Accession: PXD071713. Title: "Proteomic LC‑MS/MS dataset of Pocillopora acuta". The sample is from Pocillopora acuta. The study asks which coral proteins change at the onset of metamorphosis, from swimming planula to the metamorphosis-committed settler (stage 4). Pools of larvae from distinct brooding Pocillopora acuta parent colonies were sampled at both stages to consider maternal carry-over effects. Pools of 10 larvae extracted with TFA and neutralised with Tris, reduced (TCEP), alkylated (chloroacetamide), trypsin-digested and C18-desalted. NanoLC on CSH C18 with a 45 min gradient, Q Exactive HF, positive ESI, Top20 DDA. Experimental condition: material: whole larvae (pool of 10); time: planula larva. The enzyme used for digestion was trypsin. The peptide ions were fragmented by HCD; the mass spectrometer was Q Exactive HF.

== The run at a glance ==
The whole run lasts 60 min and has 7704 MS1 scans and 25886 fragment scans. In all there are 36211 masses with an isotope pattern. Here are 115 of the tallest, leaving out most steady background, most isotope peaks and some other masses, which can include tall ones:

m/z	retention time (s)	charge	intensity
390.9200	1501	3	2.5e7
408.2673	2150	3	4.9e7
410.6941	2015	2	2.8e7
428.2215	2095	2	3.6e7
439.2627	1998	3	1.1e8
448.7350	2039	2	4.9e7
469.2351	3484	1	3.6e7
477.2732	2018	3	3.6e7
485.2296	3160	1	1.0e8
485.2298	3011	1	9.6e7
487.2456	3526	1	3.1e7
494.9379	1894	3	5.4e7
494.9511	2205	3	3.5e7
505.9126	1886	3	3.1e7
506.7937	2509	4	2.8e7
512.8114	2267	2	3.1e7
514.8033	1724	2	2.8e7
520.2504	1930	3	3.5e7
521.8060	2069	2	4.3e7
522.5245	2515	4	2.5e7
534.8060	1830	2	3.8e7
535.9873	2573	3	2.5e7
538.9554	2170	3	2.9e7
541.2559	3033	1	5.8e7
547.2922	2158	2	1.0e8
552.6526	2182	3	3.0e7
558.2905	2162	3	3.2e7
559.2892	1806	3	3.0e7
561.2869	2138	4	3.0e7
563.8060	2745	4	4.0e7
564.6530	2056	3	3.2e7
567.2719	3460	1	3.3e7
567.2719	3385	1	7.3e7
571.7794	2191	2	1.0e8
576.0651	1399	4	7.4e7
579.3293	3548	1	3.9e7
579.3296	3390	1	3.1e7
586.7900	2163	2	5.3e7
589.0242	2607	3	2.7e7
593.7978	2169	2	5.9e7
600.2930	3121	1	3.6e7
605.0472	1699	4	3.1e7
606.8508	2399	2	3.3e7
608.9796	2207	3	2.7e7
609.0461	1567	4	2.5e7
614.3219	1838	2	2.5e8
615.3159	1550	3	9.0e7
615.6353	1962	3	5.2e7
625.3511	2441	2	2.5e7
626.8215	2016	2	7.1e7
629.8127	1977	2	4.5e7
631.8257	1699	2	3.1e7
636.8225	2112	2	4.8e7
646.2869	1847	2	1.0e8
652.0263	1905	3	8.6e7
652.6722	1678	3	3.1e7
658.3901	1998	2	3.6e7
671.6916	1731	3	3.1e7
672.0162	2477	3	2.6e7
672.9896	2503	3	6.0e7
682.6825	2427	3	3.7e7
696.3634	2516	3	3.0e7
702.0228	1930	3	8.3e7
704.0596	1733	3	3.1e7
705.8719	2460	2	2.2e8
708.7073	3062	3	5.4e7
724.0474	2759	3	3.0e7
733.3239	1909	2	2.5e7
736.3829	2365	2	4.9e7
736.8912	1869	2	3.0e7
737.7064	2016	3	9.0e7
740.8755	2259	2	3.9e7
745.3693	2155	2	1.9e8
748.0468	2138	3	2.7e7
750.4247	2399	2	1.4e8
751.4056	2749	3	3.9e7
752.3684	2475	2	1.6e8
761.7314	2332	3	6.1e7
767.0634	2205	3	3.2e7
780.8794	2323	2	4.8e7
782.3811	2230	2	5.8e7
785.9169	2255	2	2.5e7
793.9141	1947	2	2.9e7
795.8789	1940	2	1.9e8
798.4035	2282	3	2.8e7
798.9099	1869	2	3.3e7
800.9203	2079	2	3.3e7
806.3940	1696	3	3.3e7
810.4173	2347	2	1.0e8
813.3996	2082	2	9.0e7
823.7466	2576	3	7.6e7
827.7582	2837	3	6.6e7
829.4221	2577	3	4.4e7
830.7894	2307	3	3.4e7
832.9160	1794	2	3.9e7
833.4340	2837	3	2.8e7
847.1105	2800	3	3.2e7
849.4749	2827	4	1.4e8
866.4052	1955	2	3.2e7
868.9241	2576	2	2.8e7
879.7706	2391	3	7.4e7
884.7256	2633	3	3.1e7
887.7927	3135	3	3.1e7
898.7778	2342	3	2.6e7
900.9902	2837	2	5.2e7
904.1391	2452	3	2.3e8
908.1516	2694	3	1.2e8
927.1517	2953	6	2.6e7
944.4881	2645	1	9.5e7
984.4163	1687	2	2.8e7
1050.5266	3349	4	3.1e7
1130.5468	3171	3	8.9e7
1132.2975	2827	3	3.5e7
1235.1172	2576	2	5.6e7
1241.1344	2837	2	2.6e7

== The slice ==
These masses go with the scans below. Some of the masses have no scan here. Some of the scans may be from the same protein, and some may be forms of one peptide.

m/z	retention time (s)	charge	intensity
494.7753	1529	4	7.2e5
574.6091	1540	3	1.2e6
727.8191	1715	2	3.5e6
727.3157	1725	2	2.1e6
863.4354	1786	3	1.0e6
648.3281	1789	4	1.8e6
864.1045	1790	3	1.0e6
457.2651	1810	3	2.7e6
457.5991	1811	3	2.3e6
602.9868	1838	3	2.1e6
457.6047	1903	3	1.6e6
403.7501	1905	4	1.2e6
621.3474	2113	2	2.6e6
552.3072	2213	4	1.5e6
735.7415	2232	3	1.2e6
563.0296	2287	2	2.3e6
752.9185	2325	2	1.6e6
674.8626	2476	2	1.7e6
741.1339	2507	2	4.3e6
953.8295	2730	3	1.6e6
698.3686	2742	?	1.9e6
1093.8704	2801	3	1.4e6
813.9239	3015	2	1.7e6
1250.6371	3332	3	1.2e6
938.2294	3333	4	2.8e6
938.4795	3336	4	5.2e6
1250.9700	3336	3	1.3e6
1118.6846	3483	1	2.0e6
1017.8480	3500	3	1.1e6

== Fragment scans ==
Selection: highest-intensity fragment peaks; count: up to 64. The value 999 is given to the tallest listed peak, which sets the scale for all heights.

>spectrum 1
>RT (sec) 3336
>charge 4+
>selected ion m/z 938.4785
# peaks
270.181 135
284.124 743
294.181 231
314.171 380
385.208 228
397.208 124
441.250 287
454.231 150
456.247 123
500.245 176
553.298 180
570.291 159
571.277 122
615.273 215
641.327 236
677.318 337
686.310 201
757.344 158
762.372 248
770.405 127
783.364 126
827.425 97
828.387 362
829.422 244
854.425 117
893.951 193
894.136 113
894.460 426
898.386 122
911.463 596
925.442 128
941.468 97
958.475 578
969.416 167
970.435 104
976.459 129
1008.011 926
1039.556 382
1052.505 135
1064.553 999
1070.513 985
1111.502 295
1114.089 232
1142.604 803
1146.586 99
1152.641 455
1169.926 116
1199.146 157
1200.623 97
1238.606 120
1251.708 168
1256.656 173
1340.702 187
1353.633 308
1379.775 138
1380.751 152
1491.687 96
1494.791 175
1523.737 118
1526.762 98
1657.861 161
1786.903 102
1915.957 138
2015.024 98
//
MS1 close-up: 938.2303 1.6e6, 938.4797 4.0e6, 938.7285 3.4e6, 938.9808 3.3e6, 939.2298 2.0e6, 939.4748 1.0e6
Peaks accounted for: 270.181 -> LGV internal | 284.124 -> GEP internal | 294.181 -> y2 | 314.171 -> b3 | 385.208 -> b4 | 397.208 -> PADL internal | 441.250 -> y3 | 454.231 -> PADLG internal | 456.247 -> b5 | 553.298 -> y14 3+ | 570.291 -> y4 | 571.277 -> b6 | 641.327 -> y5 | 677.318 -> b15 2+ | 762.372 -> b17 2+ | 770.405 -> b8 | 827.425 -> b9 | 893.951 -> y15 2+ | 894.136 -> y24 3+ | 894.460 -> y15 2+ isotope | 911.463 -> y8 | 941.468 -> b11 | 958.475 -> y16 2+ | 1008.011 -> y17 2+ | 1039.556 -> y9 | 1052.505 -> b12-H2O | 1064.553 -> y18 2+ | 1070.513 -> b12 | 1114.089 -> y19 2+ | 1142.604 -> y20 2+ | 1152.641 -> y10 | 1169.926 -> y34 3+ | 1199.146 -> y21 2+ | 1238.606 -> b14 | 1251.708 -> y11 | 1256.656 -> y22 2+ | 1340.702 -> y24 2+ | 1353.633 -> b15 | 1379.775 -> y12 | 1494.791 -> y13 | 1523.737 -> b17 | 1657.861 -> y14 | 1786.903 -> y15 | 1915.957 -> y16 | 2015.024 -> y17
Leading candidate: LEAAADKAGGGEPADLGVIVEEYDQVLKGNVAEFFK via the M+1 peak
Confidence in the match: 0.99
Also possible: -

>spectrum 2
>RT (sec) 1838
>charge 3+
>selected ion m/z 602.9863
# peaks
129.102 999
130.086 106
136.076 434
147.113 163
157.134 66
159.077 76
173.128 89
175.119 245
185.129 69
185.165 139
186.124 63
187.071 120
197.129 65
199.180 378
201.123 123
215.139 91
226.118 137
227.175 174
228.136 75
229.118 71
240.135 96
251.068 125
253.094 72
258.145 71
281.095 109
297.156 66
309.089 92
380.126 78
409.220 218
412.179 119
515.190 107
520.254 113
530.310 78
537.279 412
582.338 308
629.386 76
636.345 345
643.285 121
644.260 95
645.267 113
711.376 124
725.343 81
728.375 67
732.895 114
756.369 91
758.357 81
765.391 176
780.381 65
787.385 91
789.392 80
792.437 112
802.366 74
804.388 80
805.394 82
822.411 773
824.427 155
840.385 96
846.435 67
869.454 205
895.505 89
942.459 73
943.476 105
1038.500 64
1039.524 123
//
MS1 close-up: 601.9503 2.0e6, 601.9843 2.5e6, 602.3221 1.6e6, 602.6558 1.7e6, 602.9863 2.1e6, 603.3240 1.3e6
Peaks accounted for: 175.119 -> y1 | 199.180 -> a2 | 227.175 -> b2 | 297.156 -> PQA internal | 409.220 -> y3 | 515.190 -> PQADC internal | 520.254 -> y4-NH3 | 537.279 -> y4 | 636.345 -> y5 | 725.343 -> y13 2+ | 765.391 -> y6 | 780.381 -> y14-H2O 2+ | 789.392 -> y14 2+ | 822.411 -> y7 | 869.454 -> b8 | 1038.500 -> y9
Leading candidate: ILKPQADCIGEVQSFR via the M+3 peak
Confidence in the match: 0.90
Also possible: -

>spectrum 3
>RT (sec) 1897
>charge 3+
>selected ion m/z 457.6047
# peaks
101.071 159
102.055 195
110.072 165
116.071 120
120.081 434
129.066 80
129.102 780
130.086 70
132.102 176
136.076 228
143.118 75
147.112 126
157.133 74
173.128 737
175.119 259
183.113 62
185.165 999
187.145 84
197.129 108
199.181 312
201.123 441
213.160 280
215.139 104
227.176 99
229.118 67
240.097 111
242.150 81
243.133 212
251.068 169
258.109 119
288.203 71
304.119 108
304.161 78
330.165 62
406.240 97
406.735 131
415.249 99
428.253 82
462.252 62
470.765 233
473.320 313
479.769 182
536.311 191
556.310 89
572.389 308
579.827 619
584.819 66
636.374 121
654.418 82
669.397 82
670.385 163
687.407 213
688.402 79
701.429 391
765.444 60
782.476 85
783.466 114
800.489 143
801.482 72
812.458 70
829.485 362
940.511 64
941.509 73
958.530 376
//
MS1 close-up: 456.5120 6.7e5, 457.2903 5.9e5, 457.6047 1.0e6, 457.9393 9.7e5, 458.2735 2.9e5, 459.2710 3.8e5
Peaks accounted for: 101.071 -> immonium Q | 102.055 -> immonium E | 173.128 -> LS-CO internal | 175.119 -> y1 | 183.113 -> LS-H2O internal | 185.165 -> a2 | 201.123 -> LS internal | 213.160 -> b2 | 215.139 -> LE-CO internal | 229.118 -> EV internal | 240.097 -> EQ-H2O internal | 243.133 -> LE internal | 258.109 -> EQ internal | 288.203 -> y2 | 330.165 -> SLE internal | 406.240 -> y7-H2O 2+ | 406.735 -> y7-NH3 2+ | 415.249 -> y7 2+ | 470.765 -> y8-H2O 2+ | 473.320 -> y4 | 479.769 -> y8 2+ | 536.311 -> y9 2+ | 572.389 -> y5 | 579.827 -> y10 2+ | 636.374 -> y11 2+ | 701.429 -> y6 | 812.458 -> y7-NH3 | 829.485 -> y7 | 940.511 -> y8-H2O | 941.509 -> y8-NH3 | 958.530 -> y8
Leading candidate: VLSLEQEVGKLR
Confidence in the match: 0.99
Also possible: -

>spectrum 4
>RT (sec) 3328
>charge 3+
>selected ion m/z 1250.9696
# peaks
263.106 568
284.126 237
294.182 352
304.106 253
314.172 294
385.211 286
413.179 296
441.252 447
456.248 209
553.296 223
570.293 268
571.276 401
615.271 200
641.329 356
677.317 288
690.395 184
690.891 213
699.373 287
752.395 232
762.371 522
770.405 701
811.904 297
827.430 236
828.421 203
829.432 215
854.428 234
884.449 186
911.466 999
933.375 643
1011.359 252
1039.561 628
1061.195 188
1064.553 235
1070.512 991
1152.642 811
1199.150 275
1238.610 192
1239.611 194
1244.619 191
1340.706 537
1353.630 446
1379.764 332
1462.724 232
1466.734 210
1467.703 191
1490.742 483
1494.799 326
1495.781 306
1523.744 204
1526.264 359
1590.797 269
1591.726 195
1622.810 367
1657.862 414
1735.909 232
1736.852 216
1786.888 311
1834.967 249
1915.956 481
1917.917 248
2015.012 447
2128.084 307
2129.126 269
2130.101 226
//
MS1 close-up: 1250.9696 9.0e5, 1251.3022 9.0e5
Peaks accounted for: 284.126 -> GEP internal | 294.182 -> y2 | 314.172 -> b3 | 385.211 -> b4 | 441.252 -> y3 | 456.248 -> b5 | 553.296 -> PADLGV internal | 570.293 -> y4 | 571.276 -> b6 | 641.329 -> y5 | 677.317 -> b15 2+ | 690.395 -> y12 2+ | 690.891 -> y12 2+ isotope | 699.373 -> b7 | 752.395 -> b8-H2O | 762.371 -> b17 2+ | 770.405 -> b8 | 811.904 -> b18 2+ | 827.430 -> b9 | 829.432 -> y14 2+ | 854.428 -> y7 | 884.449 -> b10 | 911.466 -> y8 | 1039.561 -> y9 | 1064.553 -> y18 2+ | 1070.512 -> b12 | 1152.642 -> y10 | 1199.150 -> y21 2+ | 1238.610 -> b14 | 1239.611 -> b14 isotope | 1244.619 -> p-H2O 3+ | 1340.706 -> y24 2+ | 1353.630 -> b15 | 1379.764 -> y12 | 1466.734 -> b16 | 1490.742 -> y28 2+ | 1494.799 -> y13 | 1523.744 -> b17 | 1526.264 -> y29 2+ | 1590.797 -> b32 2+ | 1622.810 -> b18 | 1657.862 -> y14 | 1735.909 -> b19 | 1786.888 -> y15 | 1834.967 -> b20 | 1915.956 -> y16 | 2015.012 -> y17 | 2128.084 -> y18
Leading candidate: LEAAADKAGGGEPADLGVIVEEYDQVLKGNVAEFFK via the M+1 peak
Confidence in the match: 0.99
Also possible: -

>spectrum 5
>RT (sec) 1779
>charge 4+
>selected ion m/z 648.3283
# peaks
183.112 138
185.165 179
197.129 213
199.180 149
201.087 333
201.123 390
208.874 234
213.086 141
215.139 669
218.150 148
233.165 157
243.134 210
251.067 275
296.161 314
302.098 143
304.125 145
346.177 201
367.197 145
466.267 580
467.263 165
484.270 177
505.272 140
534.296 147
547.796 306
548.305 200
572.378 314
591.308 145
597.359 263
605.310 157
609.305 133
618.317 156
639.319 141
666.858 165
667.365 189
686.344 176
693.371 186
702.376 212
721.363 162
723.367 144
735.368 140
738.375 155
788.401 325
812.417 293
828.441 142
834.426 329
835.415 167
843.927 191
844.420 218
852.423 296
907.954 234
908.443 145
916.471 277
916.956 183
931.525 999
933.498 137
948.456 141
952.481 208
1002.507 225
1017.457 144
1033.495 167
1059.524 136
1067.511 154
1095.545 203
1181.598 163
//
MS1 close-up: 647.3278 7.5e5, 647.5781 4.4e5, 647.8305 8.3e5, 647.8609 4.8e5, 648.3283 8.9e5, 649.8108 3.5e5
Peaks accounted for: 201.123 -> y2-NH3 | 215.139 -> a2 | 218.150 -> y2 | 243.134 -> b2 | 296.161 -> b3-H2O | 367.197 -> b4-H2O | 686.344 -> b7 | 702.376 -> y12 2+ | 735.368 -> y20 3+ | 788.401 -> y14 2+ | 843.927 -> y15-NH3 2+ | 852.423 -> y15 2+ | 907.954 -> y16-NH3 2+ | 916.471 -> y16 2+ | 1002.507 -> y18 2+
Leading candidate: EIAAAETAQQTASEKFEHISEVAK via the M+2 peak
Confidence in the match: 0.85
Also possible: -

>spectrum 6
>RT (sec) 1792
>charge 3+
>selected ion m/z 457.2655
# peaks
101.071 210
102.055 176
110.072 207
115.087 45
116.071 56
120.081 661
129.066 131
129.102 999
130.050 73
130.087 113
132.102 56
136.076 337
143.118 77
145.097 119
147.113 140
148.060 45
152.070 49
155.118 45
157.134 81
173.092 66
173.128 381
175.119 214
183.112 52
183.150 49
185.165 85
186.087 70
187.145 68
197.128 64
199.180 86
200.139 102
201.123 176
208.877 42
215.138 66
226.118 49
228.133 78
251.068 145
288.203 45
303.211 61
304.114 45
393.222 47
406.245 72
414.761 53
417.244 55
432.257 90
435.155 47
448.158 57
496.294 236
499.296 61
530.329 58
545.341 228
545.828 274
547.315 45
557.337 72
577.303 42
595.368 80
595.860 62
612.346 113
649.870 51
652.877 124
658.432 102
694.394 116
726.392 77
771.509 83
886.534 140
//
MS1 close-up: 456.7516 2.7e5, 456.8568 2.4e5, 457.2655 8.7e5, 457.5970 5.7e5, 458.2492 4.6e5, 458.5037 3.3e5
Peaks accounted for: 101.071 -> a2 | 102.055 -> immonium E | 129.066 -> b2 | 129.102 -> y1-H2O | 130.087 -> y1-NH3 | 147.113 -> y1 | 303.211 -> y2 | 432.257 -> y3 | 545.341 -> y4 | 557.337 -> y9 2+ | 612.346 -> b11 2+ | 649.870 -> y11 2+ | 658.432 -> y5 | 771.509 -> y6 | 886.534 -> y7
Leading candidate: AGQNLDLLLERK
Confidence in the match: 0.99
Also possible: -

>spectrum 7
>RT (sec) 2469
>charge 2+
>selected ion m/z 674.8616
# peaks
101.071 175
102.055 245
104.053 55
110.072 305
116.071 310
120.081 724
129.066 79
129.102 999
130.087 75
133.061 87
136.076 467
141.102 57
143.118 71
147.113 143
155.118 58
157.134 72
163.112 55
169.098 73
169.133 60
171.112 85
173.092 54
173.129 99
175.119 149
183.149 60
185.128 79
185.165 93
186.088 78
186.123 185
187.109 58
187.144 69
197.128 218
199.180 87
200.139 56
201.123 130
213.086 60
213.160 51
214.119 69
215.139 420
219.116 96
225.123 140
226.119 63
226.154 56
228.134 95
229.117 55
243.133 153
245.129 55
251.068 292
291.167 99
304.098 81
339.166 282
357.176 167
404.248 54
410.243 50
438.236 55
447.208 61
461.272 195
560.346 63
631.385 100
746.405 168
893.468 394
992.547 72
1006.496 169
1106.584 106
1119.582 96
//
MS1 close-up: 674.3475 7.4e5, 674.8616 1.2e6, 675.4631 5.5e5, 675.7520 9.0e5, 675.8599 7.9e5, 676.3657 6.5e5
Peaks accounted for: 102.055 -> a1 | 120.081 -> immonium F | 129.102 -> y1-H2O | 130.087 -> y1-NH3 | 147.113 -> y1 | 215.139 -> a2 | 225.123 -> b2-H2O | 228.134 -> AVG internal | 243.133 -> b2 | 291.167 -> y3 | 339.166 -> b3-H2O | 357.176 -> b3 | 404.248 -> y4 | 438.236 -> b4-H2O | 461.272 -> y5 | 560.346 -> y6 | 631.385 -> y7 | 746.405 -> y8 | 893.468 -> y9 | 992.547 -> y10 | 1106.584 -> y11
Leading candidate: EINVFDAVGLGSK
Confidence in the match: 0.99
Also possible: -

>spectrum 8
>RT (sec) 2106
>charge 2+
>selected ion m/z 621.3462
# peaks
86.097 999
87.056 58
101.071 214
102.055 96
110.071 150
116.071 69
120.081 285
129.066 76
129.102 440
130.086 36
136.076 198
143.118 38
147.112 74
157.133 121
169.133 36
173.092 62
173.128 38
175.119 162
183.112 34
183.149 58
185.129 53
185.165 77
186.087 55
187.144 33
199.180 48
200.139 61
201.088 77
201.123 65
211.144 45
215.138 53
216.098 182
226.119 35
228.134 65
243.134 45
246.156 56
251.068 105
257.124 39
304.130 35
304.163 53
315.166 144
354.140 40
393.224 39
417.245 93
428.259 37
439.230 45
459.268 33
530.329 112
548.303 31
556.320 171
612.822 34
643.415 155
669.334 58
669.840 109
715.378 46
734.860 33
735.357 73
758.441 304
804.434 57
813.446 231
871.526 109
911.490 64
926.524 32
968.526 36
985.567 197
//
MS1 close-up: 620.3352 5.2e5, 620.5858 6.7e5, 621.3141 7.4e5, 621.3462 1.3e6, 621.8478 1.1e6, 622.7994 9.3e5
Against scan 6, this peptide measures about 128.10 Da lighter. Recurring here: scan 6's b2. Moved by the same mass: that scan's y2 to 175.119 (y1 here), y3 to 304.163 (y2 here), y4 to 417.245 (y3 here), y5 to 530.329 (y4 here), y6 to 643.415 (y5 here).
Peaks accounted for: 86.097 -> immonium L/I | 87.056 -> immonium N | 101.071 -> a2 | 102.055 -> immonium E | 129.066 -> b2 | 175.119 -> y1 | 257.124 -> b3 | 304.163 -> y2 | 354.140 -> b4-NH3 | 417.245 -> y3 | 530.329 -> y4 | 643.415 -> y5 | 758.441 -> y6 | 871.526 -> y7 | 985.567 -> y8
Leading candidate: AGQNLDLLLER
Confidence in the match: 0.99
Also possible: -

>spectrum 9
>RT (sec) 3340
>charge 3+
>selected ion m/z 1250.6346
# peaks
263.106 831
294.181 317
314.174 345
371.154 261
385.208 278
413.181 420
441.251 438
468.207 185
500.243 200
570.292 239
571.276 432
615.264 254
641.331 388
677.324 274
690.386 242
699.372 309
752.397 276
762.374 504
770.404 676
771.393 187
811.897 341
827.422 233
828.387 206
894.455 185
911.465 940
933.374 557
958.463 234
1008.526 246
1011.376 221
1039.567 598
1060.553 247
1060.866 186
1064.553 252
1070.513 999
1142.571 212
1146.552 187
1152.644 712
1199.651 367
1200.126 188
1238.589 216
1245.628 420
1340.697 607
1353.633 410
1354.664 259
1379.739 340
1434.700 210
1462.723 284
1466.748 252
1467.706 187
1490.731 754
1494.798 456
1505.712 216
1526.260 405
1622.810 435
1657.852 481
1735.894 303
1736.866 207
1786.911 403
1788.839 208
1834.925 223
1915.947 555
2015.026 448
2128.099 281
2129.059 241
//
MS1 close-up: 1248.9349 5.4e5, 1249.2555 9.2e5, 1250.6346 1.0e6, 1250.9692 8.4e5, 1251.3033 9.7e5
Peaks accounted for: 294.181 -> y2 | 314.174 -> b3 | 385.208 -> b4 | 441.251 -> y3 | 570.292 -> y4 | 571.276 -> b6 | 641.331 -> y5 | 677.324 -> b15 2+ | 690.386 -> y12 2+ | 699.372 -> b7 | 752.397 -> b8-H2O | 762.374 -> b17 2+ | 770.404 -> b8 | 811.897 -> b18 2+ | 827.422 -> b9 | 911.465 -> y8 | 958.463 -> y16 2+ | 1039.567 -> y9 | 1064.553 -> y18 2+ | 1070.513 -> b12 | 1152.644 -> y10 | 1238.589 -> b14 | 1340.697 -> y24 2+ | 1353.633 -> b15 | 1490.731 -> y28 2+ | 1494.798 -> y13 | 1505.712 -> b17-H2O | 1526.260 -> y29 2+ | 1622.810 -> b18 | 1657.852 -> y14 | 1735.894 -> b19 | 1786.911 -> y15 | 1834.925 -> b20 | 1915.947 -> y16 | 2015.026 -> y17 | 2128.099 -> y18
Leading candidate: LEAAADKAGGGEPADLGVIVEEYDQVLKGNVAEFFK
Confidence in the match: 0.99
Also possible: -

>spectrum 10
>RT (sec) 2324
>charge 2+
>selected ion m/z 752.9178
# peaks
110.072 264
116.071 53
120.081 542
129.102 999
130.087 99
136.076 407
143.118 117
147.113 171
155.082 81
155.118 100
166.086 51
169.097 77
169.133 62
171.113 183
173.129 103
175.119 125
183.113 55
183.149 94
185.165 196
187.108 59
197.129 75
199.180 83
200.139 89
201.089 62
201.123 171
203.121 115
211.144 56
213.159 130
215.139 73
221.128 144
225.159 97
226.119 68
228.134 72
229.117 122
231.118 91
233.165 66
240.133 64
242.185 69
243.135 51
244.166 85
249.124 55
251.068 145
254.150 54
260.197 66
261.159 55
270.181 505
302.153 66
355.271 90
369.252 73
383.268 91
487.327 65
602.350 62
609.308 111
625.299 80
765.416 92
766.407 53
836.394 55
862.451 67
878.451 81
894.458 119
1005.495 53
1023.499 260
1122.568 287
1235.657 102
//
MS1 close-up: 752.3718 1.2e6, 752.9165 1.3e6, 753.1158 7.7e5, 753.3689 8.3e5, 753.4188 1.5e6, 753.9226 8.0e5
Peaks accounted for: 129.102 -> y1-H2O | 130.087 -> y1-NH3 | 136.076 -> immonium Y | 143.118 -> a2 | 147.113 -> y1 | 171.113 -> b2 | 242.185 -> a3 | 260.197 -> y2 | 270.181 -> b3 | 355.271 -> a4 | 369.252 -> GVIV internal | 383.268 -> b4 | 487.327 -> y4 | 602.350 -> y5 | 765.416 -> y6 | 894.458 -> y7 | 1005.495 -> y8-H2O | 1023.499 -> y8 | 1122.568 -> y9 | 1235.657 -> y10
Leading candidate: LGVIVEEYDQVLK
Confidence in the match: 0.99
Also possible: -

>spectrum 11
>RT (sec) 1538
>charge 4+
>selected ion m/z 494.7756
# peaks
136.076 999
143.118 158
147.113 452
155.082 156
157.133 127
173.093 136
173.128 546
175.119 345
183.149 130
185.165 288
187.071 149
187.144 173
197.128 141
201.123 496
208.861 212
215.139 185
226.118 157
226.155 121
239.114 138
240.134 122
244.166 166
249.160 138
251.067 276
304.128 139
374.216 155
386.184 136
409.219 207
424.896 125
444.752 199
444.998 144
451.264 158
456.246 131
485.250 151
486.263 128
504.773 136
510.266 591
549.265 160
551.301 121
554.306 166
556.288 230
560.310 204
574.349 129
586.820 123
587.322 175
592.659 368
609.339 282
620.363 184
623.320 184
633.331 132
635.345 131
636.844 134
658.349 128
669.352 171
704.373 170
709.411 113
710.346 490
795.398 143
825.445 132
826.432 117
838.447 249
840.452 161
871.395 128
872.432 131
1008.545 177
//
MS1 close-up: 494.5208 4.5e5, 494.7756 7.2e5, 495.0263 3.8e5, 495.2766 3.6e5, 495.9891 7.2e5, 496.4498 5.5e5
Peaks accounted for: 136.076 -> immonium Y | 173.128 -> a2 | 175.119 -> y1 | 201.123 -> b2 | 451.264 -> y3 | 504.773 -> y9 2+ | 549.265 -> y4-NH3 | 554.306 -> y10 2+ | 560.310 -> y16 3+ | 592.659 -> y17 3+ | 623.320 -> y5 | 710.346 -> y6 | 838.447 -> y7 | 1008.545 -> y9
Leading candidate: VTPGSKADLVGIKSGDYIR
Confidence in the match: 0.95
Also possible: -

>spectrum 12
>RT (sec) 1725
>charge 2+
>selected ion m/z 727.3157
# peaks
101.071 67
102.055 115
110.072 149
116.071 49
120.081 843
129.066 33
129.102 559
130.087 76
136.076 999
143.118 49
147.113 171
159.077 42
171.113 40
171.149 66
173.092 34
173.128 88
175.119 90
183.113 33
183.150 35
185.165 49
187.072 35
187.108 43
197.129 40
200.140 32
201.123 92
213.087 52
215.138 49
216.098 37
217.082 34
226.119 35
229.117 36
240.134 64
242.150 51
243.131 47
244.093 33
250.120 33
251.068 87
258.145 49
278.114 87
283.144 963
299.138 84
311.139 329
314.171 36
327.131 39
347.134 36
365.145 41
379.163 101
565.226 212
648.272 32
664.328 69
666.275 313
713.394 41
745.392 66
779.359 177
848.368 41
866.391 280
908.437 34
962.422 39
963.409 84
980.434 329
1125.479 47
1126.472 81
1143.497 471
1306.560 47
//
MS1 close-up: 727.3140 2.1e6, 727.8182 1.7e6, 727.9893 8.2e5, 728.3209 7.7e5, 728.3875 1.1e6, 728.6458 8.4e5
Peaks accounted for: 102.055 -> immonium E | 120.081 -> immonium F | 129.102 -> y1-H2O | 130.087 -> y1-NH3 | 136.076 -> immonium Y | 147.113 -> y1 | 159.077 -> TG internal | 173.128 -> SL-CO internal | 183.113 -> SL-H2O internal | 187.072 -> GE internal | 197.129 -> LT-H2O internal | 201.123 -> SL internal | 215.138 -> LT internal | 250.120 -> YN-CO internal | 258.145 -> y2-H2O | 278.114 -> YN internal | 283.144 -> a2 | 299.138 -> YY-CO internal | 311.139 -> b2 | 327.131 -> YY internal | 347.134 -> YNS-H2O internal | 365.145 -> YNS internal | 379.163 -> y3 | 565.226 -> y5 | 666.275 -> y6 | 779.359 -> y7 | 866.391 -> y8 | 962.422 -> y9-H2O | 963.409 -> y9-NH3 | 980.434 -> y9 | 1125.479 -> y10-H2O | 1126.472 -> y10-NH3 | 1143.497 -> y10 | 1306.560 -> y11
Leading candidate: FYYNSLTGECEK
Confidence in the match: 0.90
Also possible: -

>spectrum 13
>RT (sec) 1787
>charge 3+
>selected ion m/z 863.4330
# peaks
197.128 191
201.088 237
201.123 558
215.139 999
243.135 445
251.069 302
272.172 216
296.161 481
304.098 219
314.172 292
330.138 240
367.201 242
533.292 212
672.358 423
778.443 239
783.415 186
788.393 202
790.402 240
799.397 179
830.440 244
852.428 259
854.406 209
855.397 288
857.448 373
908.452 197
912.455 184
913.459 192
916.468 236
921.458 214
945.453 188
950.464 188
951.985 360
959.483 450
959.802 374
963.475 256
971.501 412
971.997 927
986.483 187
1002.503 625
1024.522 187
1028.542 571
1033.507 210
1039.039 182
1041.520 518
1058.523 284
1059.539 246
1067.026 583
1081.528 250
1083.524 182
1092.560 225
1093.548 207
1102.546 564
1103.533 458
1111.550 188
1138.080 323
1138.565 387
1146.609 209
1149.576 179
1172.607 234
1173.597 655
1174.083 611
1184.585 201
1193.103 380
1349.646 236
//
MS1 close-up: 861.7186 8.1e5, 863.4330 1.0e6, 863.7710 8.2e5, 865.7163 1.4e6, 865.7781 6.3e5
Peaks accounted for: 201.123 -> y2-NH3 | 215.139 -> a2 | 243.135 -> b2 | 296.161 -> b3-H2O | 314.172 -> b3 | 367.201 -> b4-H2O | 533.292 -> y5 | 788.393 -> y14 2+ | 852.428 -> y15 2+ | 916.468 -> y16 2+ | 951.985 -> y17 2+ | 1002.503 -> y18 2+ | 1041.520 -> y9-H2O | 1058.523 -> y19-NH3 2+ | 1059.539 -> y9 | 1067.026 -> y19 2+ | 1093.548 -> y20-H2O 2+ | 1102.546 -> y20 2+ | 1138.080 -> y21 2+ | 1173.597 -> y22 2+
Leading candidate: EIAAAETAQQTASEKFEHISEVAK
Confidence in the match: 0.90
Also possible: -

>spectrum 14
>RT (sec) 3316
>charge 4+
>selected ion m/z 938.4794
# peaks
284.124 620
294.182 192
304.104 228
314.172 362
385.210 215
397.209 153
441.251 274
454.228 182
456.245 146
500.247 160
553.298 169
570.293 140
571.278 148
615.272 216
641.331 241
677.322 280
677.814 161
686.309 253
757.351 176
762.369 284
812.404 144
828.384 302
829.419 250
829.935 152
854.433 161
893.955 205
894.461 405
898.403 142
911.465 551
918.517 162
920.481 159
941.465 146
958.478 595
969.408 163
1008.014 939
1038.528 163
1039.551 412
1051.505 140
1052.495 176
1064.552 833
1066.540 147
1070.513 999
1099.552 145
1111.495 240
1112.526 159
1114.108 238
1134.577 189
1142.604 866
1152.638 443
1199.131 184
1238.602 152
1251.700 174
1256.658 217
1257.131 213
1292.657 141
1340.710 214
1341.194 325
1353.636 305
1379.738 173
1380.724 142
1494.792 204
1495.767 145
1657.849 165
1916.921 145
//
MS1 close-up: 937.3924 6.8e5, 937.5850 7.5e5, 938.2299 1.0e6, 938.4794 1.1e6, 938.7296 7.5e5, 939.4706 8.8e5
Peaks accounted for: 284.124 -> GEP internal | 294.182 -> y2 | 314.172 -> b3 | 385.210 -> b4 | 397.209 -> PADL internal | 441.251 -> y3 | 454.228 -> PADLG internal | 456.245 -> b5 | 553.298 -> y14 3+ | 570.293 -> y4 | 571.278 -> b6 | 641.331 -> y5 | 677.322 -> b15 2+ | 762.369 -> b17 2+ | 829.419 -> y14 2+ | 854.433 -> y7 | 893.955 -> y15 2+ | 894.461 -> y15 2+ isotope | 911.465 -> y8 | 941.465 -> b11 | 958.478 -> y16 2+ | 1008.014 -> y17 2+ | 1038.528 -> b22-NH3 2+ | 1039.551 -> y9 | 1052.495 -> b12-H2O | 1064.552 -> y18 2+ | 1070.513 -> b12 | 1114.108 -> y19 2+ | 1142.604 -> y20 2+ | 1152.638 -> y10 | 1199.131 -> y21 2+ | 1238.602 -> b14 | 1251.700 -> y11 | 1256.658 -> y22 2+ | 1340.710 -> y24 2+ | 1353.636 -> b15 | 1494.792 -> y13 | 1657.849 -> y14
Leading candidate: LEAAADKAGGGEPADLGVIVEEYDQVLKGNVAEFFK via the M+1 peak
Confidence in the match: 0.99
Also possible: -

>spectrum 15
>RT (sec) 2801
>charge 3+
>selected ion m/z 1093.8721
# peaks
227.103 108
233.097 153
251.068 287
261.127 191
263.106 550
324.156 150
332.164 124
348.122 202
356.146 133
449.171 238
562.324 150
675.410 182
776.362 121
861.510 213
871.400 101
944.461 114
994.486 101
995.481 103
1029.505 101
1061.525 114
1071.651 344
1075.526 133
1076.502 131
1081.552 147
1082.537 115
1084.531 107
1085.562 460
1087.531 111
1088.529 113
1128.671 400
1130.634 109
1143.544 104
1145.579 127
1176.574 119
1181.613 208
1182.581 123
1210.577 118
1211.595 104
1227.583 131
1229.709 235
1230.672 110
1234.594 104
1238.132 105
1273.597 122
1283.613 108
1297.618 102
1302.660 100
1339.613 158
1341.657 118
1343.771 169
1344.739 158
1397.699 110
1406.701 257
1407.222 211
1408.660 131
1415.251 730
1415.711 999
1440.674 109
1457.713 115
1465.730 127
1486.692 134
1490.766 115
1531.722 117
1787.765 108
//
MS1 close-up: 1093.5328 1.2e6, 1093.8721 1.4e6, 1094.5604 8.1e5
Peaks accounted for: 348.122 -> b3 | 356.146 -> PEE internal | 449.171 -> b4 | 562.324 -> y5 | 675.410 -> y6 | 861.510 -> y8 | 995.481 -> y18-NH3 2+ | 1071.651 -> y10 | 1087.531 -> p-H2O 3+ | 1128.671 -> y11 | 1181.613 -> y21 2+ | 1229.709 -> y12 | 1238.132 -> y22 2+ | 1302.660 -> y23 2+ | 1344.739 -> y13 | 1406.701 -> y25-H2O 2+ | 1407.222 -> y25-NH3 2+ | 1415.711 -> y25 2+ | 1457.713 -> y26-NH3 2+ | 1787.765 -> b15
Leading candidate: SEMTPEELAQREQEEFN(deam)TGPLSVLTQSVK via the M+1 peak
Confidence in the match: 0.85
Also possible: -

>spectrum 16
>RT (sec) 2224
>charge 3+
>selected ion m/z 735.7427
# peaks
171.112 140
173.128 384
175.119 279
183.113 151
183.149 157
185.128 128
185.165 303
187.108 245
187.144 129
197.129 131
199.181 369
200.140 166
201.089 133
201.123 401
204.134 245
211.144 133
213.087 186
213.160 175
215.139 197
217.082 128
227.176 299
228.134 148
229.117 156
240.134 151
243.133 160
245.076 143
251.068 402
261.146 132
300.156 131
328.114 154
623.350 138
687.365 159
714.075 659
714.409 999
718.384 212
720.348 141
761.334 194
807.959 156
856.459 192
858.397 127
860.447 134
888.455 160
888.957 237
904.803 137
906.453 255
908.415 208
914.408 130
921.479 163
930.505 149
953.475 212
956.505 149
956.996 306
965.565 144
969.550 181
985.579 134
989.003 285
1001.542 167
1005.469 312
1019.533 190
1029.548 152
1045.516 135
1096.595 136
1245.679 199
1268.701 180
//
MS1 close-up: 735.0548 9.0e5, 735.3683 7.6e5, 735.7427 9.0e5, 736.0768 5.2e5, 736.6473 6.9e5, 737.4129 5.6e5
Peaks accounted for: 187.108 -> y2-NH3 | 204.134 -> y2 | 714.075 -> p-CH4SO 3+ | 714.409 -> p-CH4SO 3+ isotope | 720.348 -> b6 | 807.959 -> b14 2+ | 860.447 -> y8 | 906.453 -> b8 | 921.479 -> b16-NH3 2+ | 956.505 -> y9-NH3 | 956.996 -> b17-NH3 2+ | 1019.533 -> b9 | 1029.548 -> b19 2+
Leading candidate: MFLRGDSVILVLRNPM(ox)AAGK via the M+1 peak
Confidence in the match: 0.60
Also possible: -

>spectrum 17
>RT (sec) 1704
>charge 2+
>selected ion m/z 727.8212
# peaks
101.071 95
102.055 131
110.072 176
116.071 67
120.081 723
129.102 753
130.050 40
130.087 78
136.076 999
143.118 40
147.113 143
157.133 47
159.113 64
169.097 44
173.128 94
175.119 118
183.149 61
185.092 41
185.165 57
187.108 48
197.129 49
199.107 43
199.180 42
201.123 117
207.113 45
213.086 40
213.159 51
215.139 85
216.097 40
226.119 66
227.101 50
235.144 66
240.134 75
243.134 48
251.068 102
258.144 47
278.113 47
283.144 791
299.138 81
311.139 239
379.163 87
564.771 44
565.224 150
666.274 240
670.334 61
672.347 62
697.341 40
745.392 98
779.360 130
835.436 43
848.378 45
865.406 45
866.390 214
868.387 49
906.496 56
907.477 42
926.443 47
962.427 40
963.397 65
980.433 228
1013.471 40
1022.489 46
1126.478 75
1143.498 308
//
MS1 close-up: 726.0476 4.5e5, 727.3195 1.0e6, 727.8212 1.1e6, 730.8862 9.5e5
Peaks accounted for: 102.055 -> immonium E | 120.081 -> immonium F | 129.102 -> y1-H2O | 130.087 -> y1-NH3 | 136.076 -> immonium Y | 147.113 -> y1 | 173.128 -> SL-CO internal | 197.129 -> LT-H2O internal | 201.123 -> SL internal | 215.139 -> LT internal | 258.144 -> y2-H2O | 278.113 -> YN internal | 283.144 -> a2 | 311.139 -> b2 | 379.163 -> y3 | 565.224 -> y5 | 666.274 -> y6 | 779.360 -> y7 | 848.378 -> y8-H2O | 866.390 -> y8 | 962.427 -> y9-H2O | 980.433 -> y9 | 1126.478 -> y10-NH3 | 1143.498 -> y10
Leading candidate: FYYNSLTGECEK via the M+1 peak
Confidence in the match: 0.90
Also possible: -

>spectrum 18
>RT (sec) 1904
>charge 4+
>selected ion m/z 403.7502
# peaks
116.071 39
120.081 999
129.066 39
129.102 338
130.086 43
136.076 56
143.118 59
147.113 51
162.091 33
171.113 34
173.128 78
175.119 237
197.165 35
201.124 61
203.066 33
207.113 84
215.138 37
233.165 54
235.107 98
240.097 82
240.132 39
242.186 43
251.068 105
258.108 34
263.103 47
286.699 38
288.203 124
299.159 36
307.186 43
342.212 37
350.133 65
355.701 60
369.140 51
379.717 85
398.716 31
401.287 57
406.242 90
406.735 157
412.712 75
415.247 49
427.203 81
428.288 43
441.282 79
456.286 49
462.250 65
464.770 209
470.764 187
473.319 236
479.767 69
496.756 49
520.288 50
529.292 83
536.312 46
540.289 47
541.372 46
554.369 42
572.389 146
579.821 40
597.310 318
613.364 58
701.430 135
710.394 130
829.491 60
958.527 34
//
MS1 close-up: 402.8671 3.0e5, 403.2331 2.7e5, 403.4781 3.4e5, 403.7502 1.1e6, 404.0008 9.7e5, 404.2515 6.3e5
Compared with scan 3, the neutral mass is about 241.18 Da heavier. The peaks in common include scan 3's y5, y6, y7, y7 2+, y8, y8 2+, y9 2+ and y10 2+.
Peaks accounted for: 175.119 -> y1 | 242.186 -> b2 | 286.699 -> y5 2+ | 288.203 -> y2 | 342.212 -> y6-H2O 2+ | 406.242 -> y7-H2O 2+ | 406.735 -> y7-NH3 2+ | 415.247 -> y7 2+ | 428.288 -> KVLS internal | 456.286 -> b8 2+ | 470.764 -> y8-H2O 2+ | 473.319 -> y4 | 479.767 -> y8 2+ | 536.312 -> y9 2+ | 541.372 -> b5 | 572.389 -> y5 | 579.821 -> y10 2+ | 701.430 -> y6 | 829.491 -> y7 | 958.527 -> y8
Leading candidate: IKVLSLEQEVGKLR
Confidence in the match: 0.99
Also possible: -
Likely co-fragmented peptide: FSDFLGLHDR (3+, m/z 402.87): 235.107 -> b2 | 350.133 -> b3 | 427.203 -> y3 | 540.289 -> y4 | 597.310 -> y5 | 710.394 -> y6

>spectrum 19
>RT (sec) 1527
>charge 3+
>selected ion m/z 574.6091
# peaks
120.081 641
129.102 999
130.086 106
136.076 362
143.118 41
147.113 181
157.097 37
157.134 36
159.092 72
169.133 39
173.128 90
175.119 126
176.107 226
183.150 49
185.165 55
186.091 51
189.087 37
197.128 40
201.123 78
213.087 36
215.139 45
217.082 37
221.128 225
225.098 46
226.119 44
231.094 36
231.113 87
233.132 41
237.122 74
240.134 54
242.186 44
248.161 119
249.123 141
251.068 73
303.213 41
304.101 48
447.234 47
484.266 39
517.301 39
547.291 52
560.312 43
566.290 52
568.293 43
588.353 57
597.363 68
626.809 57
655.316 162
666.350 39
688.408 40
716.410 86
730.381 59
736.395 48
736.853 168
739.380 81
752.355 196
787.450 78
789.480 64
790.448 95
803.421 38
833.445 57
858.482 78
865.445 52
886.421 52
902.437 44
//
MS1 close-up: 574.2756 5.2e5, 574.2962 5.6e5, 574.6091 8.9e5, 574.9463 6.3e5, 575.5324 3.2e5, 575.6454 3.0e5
Peaks accounted for: 120.081 -> immonium F | 129.102 -> y1-H2O | 130.086 -> y1-NH3 | 136.076 -> immonium Y | 147.113 -> y1 | 221.128 -> a2 | 231.113 -> b2-H2O | 248.161 -> y2 | 249.123 -> b2 | 626.809 -> y12 2+ | 655.316 -> y13 2+ | 736.395 -> y6 | 736.853 -> y14 2+
Leading candidate: FTYGGCGGNKNNFLTK via the M+1 peak
Confidence in the match: 0.90
Also possible: -

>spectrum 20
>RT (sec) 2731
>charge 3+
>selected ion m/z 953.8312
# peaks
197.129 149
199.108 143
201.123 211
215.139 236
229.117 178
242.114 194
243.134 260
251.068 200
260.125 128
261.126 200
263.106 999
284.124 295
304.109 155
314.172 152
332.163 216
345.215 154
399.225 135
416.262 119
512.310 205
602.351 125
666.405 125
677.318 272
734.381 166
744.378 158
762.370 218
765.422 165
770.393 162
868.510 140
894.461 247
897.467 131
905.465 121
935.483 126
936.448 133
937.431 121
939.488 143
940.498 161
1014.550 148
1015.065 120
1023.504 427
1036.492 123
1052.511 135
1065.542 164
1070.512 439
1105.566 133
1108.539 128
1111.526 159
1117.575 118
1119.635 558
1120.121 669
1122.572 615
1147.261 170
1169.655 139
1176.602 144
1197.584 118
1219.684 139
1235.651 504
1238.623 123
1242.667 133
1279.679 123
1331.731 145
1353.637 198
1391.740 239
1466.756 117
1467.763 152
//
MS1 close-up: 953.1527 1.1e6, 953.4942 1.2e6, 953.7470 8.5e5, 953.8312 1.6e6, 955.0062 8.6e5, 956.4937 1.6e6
Peaks accounted for: 215.139 -> a2 | 243.134 -> b2 | 284.124 -> GEP internal | 314.172 -> b3 | 602.351 -> y5 | 677.318 -> b15 2+ | 762.370 -> b17 2+ | 765.422 -> y6 | 770.393 -> b8 | 894.461 -> y7 | 1023.504 -> y8 | 1052.511 -> b12-H2O | 1070.512 -> b12 | 1122.572 -> y9 | 1235.651 -> y10 | 1353.637 -> b15 | 1391.740 -> y12
Leading candidate: LEAAADKAGGGEPADLGVIVEEYDQVLK via the M+2 peak
Confidence in the match: 0.90
Also possible: -

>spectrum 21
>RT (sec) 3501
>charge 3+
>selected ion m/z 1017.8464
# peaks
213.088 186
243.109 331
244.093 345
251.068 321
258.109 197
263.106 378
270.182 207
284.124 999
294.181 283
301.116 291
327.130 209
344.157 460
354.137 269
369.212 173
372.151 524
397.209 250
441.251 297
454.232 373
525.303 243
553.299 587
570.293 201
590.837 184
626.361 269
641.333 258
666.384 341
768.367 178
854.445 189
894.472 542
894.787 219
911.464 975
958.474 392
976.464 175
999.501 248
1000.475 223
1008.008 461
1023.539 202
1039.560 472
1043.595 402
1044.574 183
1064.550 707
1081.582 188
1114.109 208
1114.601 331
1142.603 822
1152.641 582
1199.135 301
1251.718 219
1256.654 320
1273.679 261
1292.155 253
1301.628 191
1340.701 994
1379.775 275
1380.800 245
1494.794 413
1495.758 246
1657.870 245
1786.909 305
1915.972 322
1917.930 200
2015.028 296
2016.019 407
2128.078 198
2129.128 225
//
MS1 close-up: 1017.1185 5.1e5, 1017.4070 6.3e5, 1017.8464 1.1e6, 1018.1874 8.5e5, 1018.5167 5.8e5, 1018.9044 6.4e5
Compared with scan 9, this peptide measures about 698.36 Da lighter. Recurring here: scan 9's y14, y15, y16, y16 2+, y17, y18, y18 2+ and y24 2+. Shifted by that mass: scan 9's b12 to 372.151 (b5 here).
Peaks accounted for: 243.109 -> b4 | 244.093 -> DQ internal | 270.182 -> LGV internal | 284.124 -> GEP internal | 294.181 -> y2 | 301.116 -> GGGE internal | 344.157 -> a5 | 354.137 -> b5-H2O | 372.151 -> b5 | 397.209 -> PADL internal | 441.251 -> y3 | 454.232 -> PADLG internal | 553.299 -> PADLGV internal | 570.293 -> y4 | 626.361 -> y11 2+ | 641.333 -> y5 | 768.367 -> b9 | 854.445 -> y7 | 911.464 -> y8 | 958.474 -> y16 2+ | 999.501 -> y17-NH3 2+ | 1008.008 -> y17 2+ | 1039.560 -> y9 | 1064.550 -> y18 2+ | 1142.603 -> y20 2+ | 1152.641 -> y10 | 1199.135 -> y21 2+ | 1251.718 -> y11 | 1256.654 -> y22 2+ | 1292.155 -> y23 2+ | 1340.701 -> y24 2+ | 1379.775 -> y12 | 1494.794 -> y13 | 1657.870 -> y14 | 1786.909 -> y15 | 1915.972 -> y16 | 2015.028 -> y17 | 2016.019 -> y17 isotope | 2128.078 -> y18
Leading candidate: AGGGEPADLGVIVEEYDQVLKGNVAEFFK
Confidence in the match: 0.99
Also possible: -

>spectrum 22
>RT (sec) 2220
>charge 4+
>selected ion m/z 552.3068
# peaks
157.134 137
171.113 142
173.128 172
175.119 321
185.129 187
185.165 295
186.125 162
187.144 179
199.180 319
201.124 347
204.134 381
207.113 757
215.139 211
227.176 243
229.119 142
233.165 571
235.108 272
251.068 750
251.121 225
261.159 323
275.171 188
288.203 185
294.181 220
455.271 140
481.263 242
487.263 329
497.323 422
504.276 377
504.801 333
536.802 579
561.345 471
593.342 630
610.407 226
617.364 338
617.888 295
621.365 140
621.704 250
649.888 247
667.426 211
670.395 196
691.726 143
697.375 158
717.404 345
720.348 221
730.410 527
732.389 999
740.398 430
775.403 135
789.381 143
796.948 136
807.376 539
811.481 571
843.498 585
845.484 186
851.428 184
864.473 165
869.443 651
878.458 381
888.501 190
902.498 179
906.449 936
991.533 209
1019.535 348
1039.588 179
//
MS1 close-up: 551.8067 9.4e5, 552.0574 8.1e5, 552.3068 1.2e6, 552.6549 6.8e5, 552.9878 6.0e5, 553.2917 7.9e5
Peaks accounted for: 186.125 -> y2-H2O | 204.134 -> y2 | 251.121 -> a2 | 275.171 -> y3 | 487.263 -> y9 2+ | 504.801 -> y10-CH4SO 2+ | 536.802 -> y10 2+ | 561.345 -> y11-CH4SO 2+ | 593.342 -> y11 2+ | 617.888 -> y12-CH4SO 2+ | 649.888 -> y12 2+ | 691.726 -> y19 3+ | 720.348 -> b6 | 807.376 -> b7 | 878.458 -> a8 | 906.449 -> b8 | 991.533 -> a9 | 1019.535 -> b9
Leading candidate: MFLRGDSVILVLRNPM(ox)AAGK via the M+2 peak
Confidence in the match: 0.80
Also possible: MFLRGDSVILVLRNP(ox)MAAGK via the M+2 peak (prob. 0.05)

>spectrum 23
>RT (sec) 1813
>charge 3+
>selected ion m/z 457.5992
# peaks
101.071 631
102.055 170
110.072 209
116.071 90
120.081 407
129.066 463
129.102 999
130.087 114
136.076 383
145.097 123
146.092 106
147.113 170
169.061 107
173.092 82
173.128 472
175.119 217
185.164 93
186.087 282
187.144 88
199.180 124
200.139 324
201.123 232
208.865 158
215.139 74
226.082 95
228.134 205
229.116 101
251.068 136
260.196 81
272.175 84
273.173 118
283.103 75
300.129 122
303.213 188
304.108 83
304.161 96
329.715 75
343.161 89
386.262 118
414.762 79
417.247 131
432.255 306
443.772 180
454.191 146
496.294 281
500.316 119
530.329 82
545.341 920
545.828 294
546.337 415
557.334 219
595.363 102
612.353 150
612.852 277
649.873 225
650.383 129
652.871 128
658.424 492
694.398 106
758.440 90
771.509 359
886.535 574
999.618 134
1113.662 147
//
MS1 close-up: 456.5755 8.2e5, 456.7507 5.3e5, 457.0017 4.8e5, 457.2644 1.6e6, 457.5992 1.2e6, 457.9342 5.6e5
Peaks accounted for: 101.071 -> a2 | 102.055 -> immonium E | 129.066 -> b2 | 129.102 -> y1-H2O | 130.087 -> y1-NH3 | 147.113 -> y1 | 186.087 -> GQ internal | 200.139 -> NL-CO internal | 201.123 -> LD-CO internal | 228.134 -> NL internal | 229.116 -> LD internal | 273.173 -> y4 2+ | 300.129 -> GQN internal | 303.213 -> y2 | 329.715 -> y5 2+ | 343.161 -> NLD internal | 386.262 -> y6 2+ | 432.255 -> y3 | 443.772 -> y7 2+ | 500.316 -> y8 2+ | 545.341 -> y4 | 557.334 -> y9 2+ | 612.852 -> y10-NH3 2+ | 649.873 -> y11 2+ | 658.424 -> y5 | 771.509 -> y6 | 886.535 -> y7 | 999.618 -> y8 | 1113.662 -> y9
Leading candidate: AGQNLDLLLERK via the M+1 peak
Confidence in the match: 0.99
Also possible: -

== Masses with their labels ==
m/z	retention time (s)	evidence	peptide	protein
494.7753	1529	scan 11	VTPGSKADLVGIKSGDYIR	PDZ domain-containing protein (A0A3M6UEJ3)
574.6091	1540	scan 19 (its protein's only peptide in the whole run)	FTYGGCGGNKNNFLTK via the M+1 peak	BPTI/Kunitz inhibitor domain-containing protein (A0A3M6T8S7) (rests on one peptide)
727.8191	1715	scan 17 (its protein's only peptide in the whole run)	FYYNSLTGECEK via the M+1 peak	BPTI/Kunitz inhibitor domain-containing protein (A0A3M6T8S7) (rests on one peptide)
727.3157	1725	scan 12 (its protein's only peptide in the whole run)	FYYNSLTGECEK	BPTI/Kunitz inhibitor domain-containing protein (A0A3M6T8S7) (rests on one peptide)
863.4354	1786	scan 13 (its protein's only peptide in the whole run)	EIAAAETAQQTASEKFEHISEVAK	PX domain-containing protein (A0A3M6TEA6) (rests on one peptide)
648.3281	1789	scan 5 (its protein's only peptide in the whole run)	EIAAAETAQQTASEKFEHISEVAK via the M+2 peak	PX domain-containing protein (A0A3M6TEA6) (rests on one peptide)
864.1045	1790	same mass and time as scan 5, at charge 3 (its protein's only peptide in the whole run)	EIAAAETAQQTASEKFEHISEVAK via the M+2 peak	PX domain-containing protein (A0A3M6TEA6) (rests on one peptide)
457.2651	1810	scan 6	AGQNLDLLLERK	PDZ domain-containing protein (A0A3M6UEJ3)
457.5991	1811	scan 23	AGQNLDLLLERK via the M+1 peak	PDZ domain-containing protein (A0A3M6UEJ3)
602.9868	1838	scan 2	ILKPQADCIGEVQSFR via the M+3 peak	Adenylyl cyclase-associated protein (A0A3M6TZD8)
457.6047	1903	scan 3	VLSLEQEVGKLR	Uncharacterized protein (A0A3M6UT11)
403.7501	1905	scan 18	IKVLSLEQEVGKLR	Uncharacterized protein (A0A3M6UT11)
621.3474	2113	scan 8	AGQNLDLLLER	PDZ domain-containing protein (A0A3M6UEJ3)
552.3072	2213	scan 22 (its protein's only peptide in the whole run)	MFLRGDSVILVLRNPM(ox)AAGK via the M+2 peak (site uncertain)	Small nuclear ribonucleoprotein Sm D2 (A0A3M6T7R7) (rests on one peptide)
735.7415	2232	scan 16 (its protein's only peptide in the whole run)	MFLRGDSVILVLRNPM(ox)AAGK via the M+1 peak (uncertain)	Small nuclear ribonucleoprotein Sm D2 (A0A3M6T7R7), if the peptide is right (rests on one peptide)
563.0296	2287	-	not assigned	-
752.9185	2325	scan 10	LGVIVEEYDQVLK	Adenylyl cyclase-associated protein (A0A3M6TZD8)
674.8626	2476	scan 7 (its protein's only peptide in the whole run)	EINVFDAVGLGSK	VWFC domain-containing protein (A0A3M6UPP3) (rests on one peptide)
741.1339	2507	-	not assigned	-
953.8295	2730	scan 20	LEAAADKAGGGEPADLGVIVEEYDQVLK via the M+2 peak	Adenylyl cyclase-associated protein (A0A3M6TZD8)
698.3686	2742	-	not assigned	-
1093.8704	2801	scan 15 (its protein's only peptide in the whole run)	SEMTPEELAQREQEEFN(deam)TGPLSVLTQSVK via the M+1 peak	Small nuclear ribonucleoprotein Sm D2 (A0A3M6T7R7) (rests on one peptide)
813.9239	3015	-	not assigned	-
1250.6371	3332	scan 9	LEAAADKAGGGEPADLGVIVEEYDQVLKGNVAEFFK	Adenylyl cyclase-associated protein (A0A3M6TZD8)
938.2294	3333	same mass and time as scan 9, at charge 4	LEAAADKAGGGEPADLGVIVEEYDQVLKGNVAEFFK	Adenylyl cyclase-associated protein (A0A3M6TZD8)
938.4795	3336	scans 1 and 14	LEAAADKAGGGEPADLGVIVEEYDQVLKGNVAEFFK via the M+1 peak	Adenylyl cyclase-associated protein (A0A3M6TZD8)
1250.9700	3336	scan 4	LEAAADKAGGGEPADLGVIVEEYDQVLKGNVAEFFK via the M+1 peak	Adenylyl cyclase-associated protein (A0A3M6TZD8)
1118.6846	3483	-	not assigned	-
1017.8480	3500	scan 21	AGGGEPADLGVIVEEYDQVLKGNVAEFFK	Adenylyl cyclase-associated protein (A0A3M6TZD8)

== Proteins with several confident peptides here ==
- Scans 1, 2, 4, 9, 10, 14, 20 and 21: 5 peptides of Adenylyl cyclase-associated protein (pdam_00015675, A0A3M6TZD8, Pocillopora damicornis). These scans cover residues 19-54 and 98-113 of its 442 residues.
- Scans 3 and 18: 2 peptides of Uncharacterized protein (pdam_00015780, A0A3M6UT11, Pocillopora damicornis). These scans cover residues 375-388 of its 496 residues.
- Scans 6, 8, 11 and 23: 3 peptides of PDZ domain-containing protein (pdam_00012187, A0A3M6UEJ3, Pocillopora damicornis). These scans cover residues 35-53 and 75-86 of its 837 residues.
- Scans 12, 17 and 19: 2 peptides of BPTI/Kunitz inhibitor domain-containing protein (pdam_00006607, A0A3M6T8S7, Pocillopora damicornis). These scans cover residues 39-66 of its 211 residues.
- Scans 15 and 22: 2 peptides of Small nuclear ribonucleoprotein Sm D2 (pdam_00015442, A0A3M6T7R7, Pocillopora damicornis). These scans cover residues 10-38 and 99-118 of its 118 residues. Scan 16 may belong here too.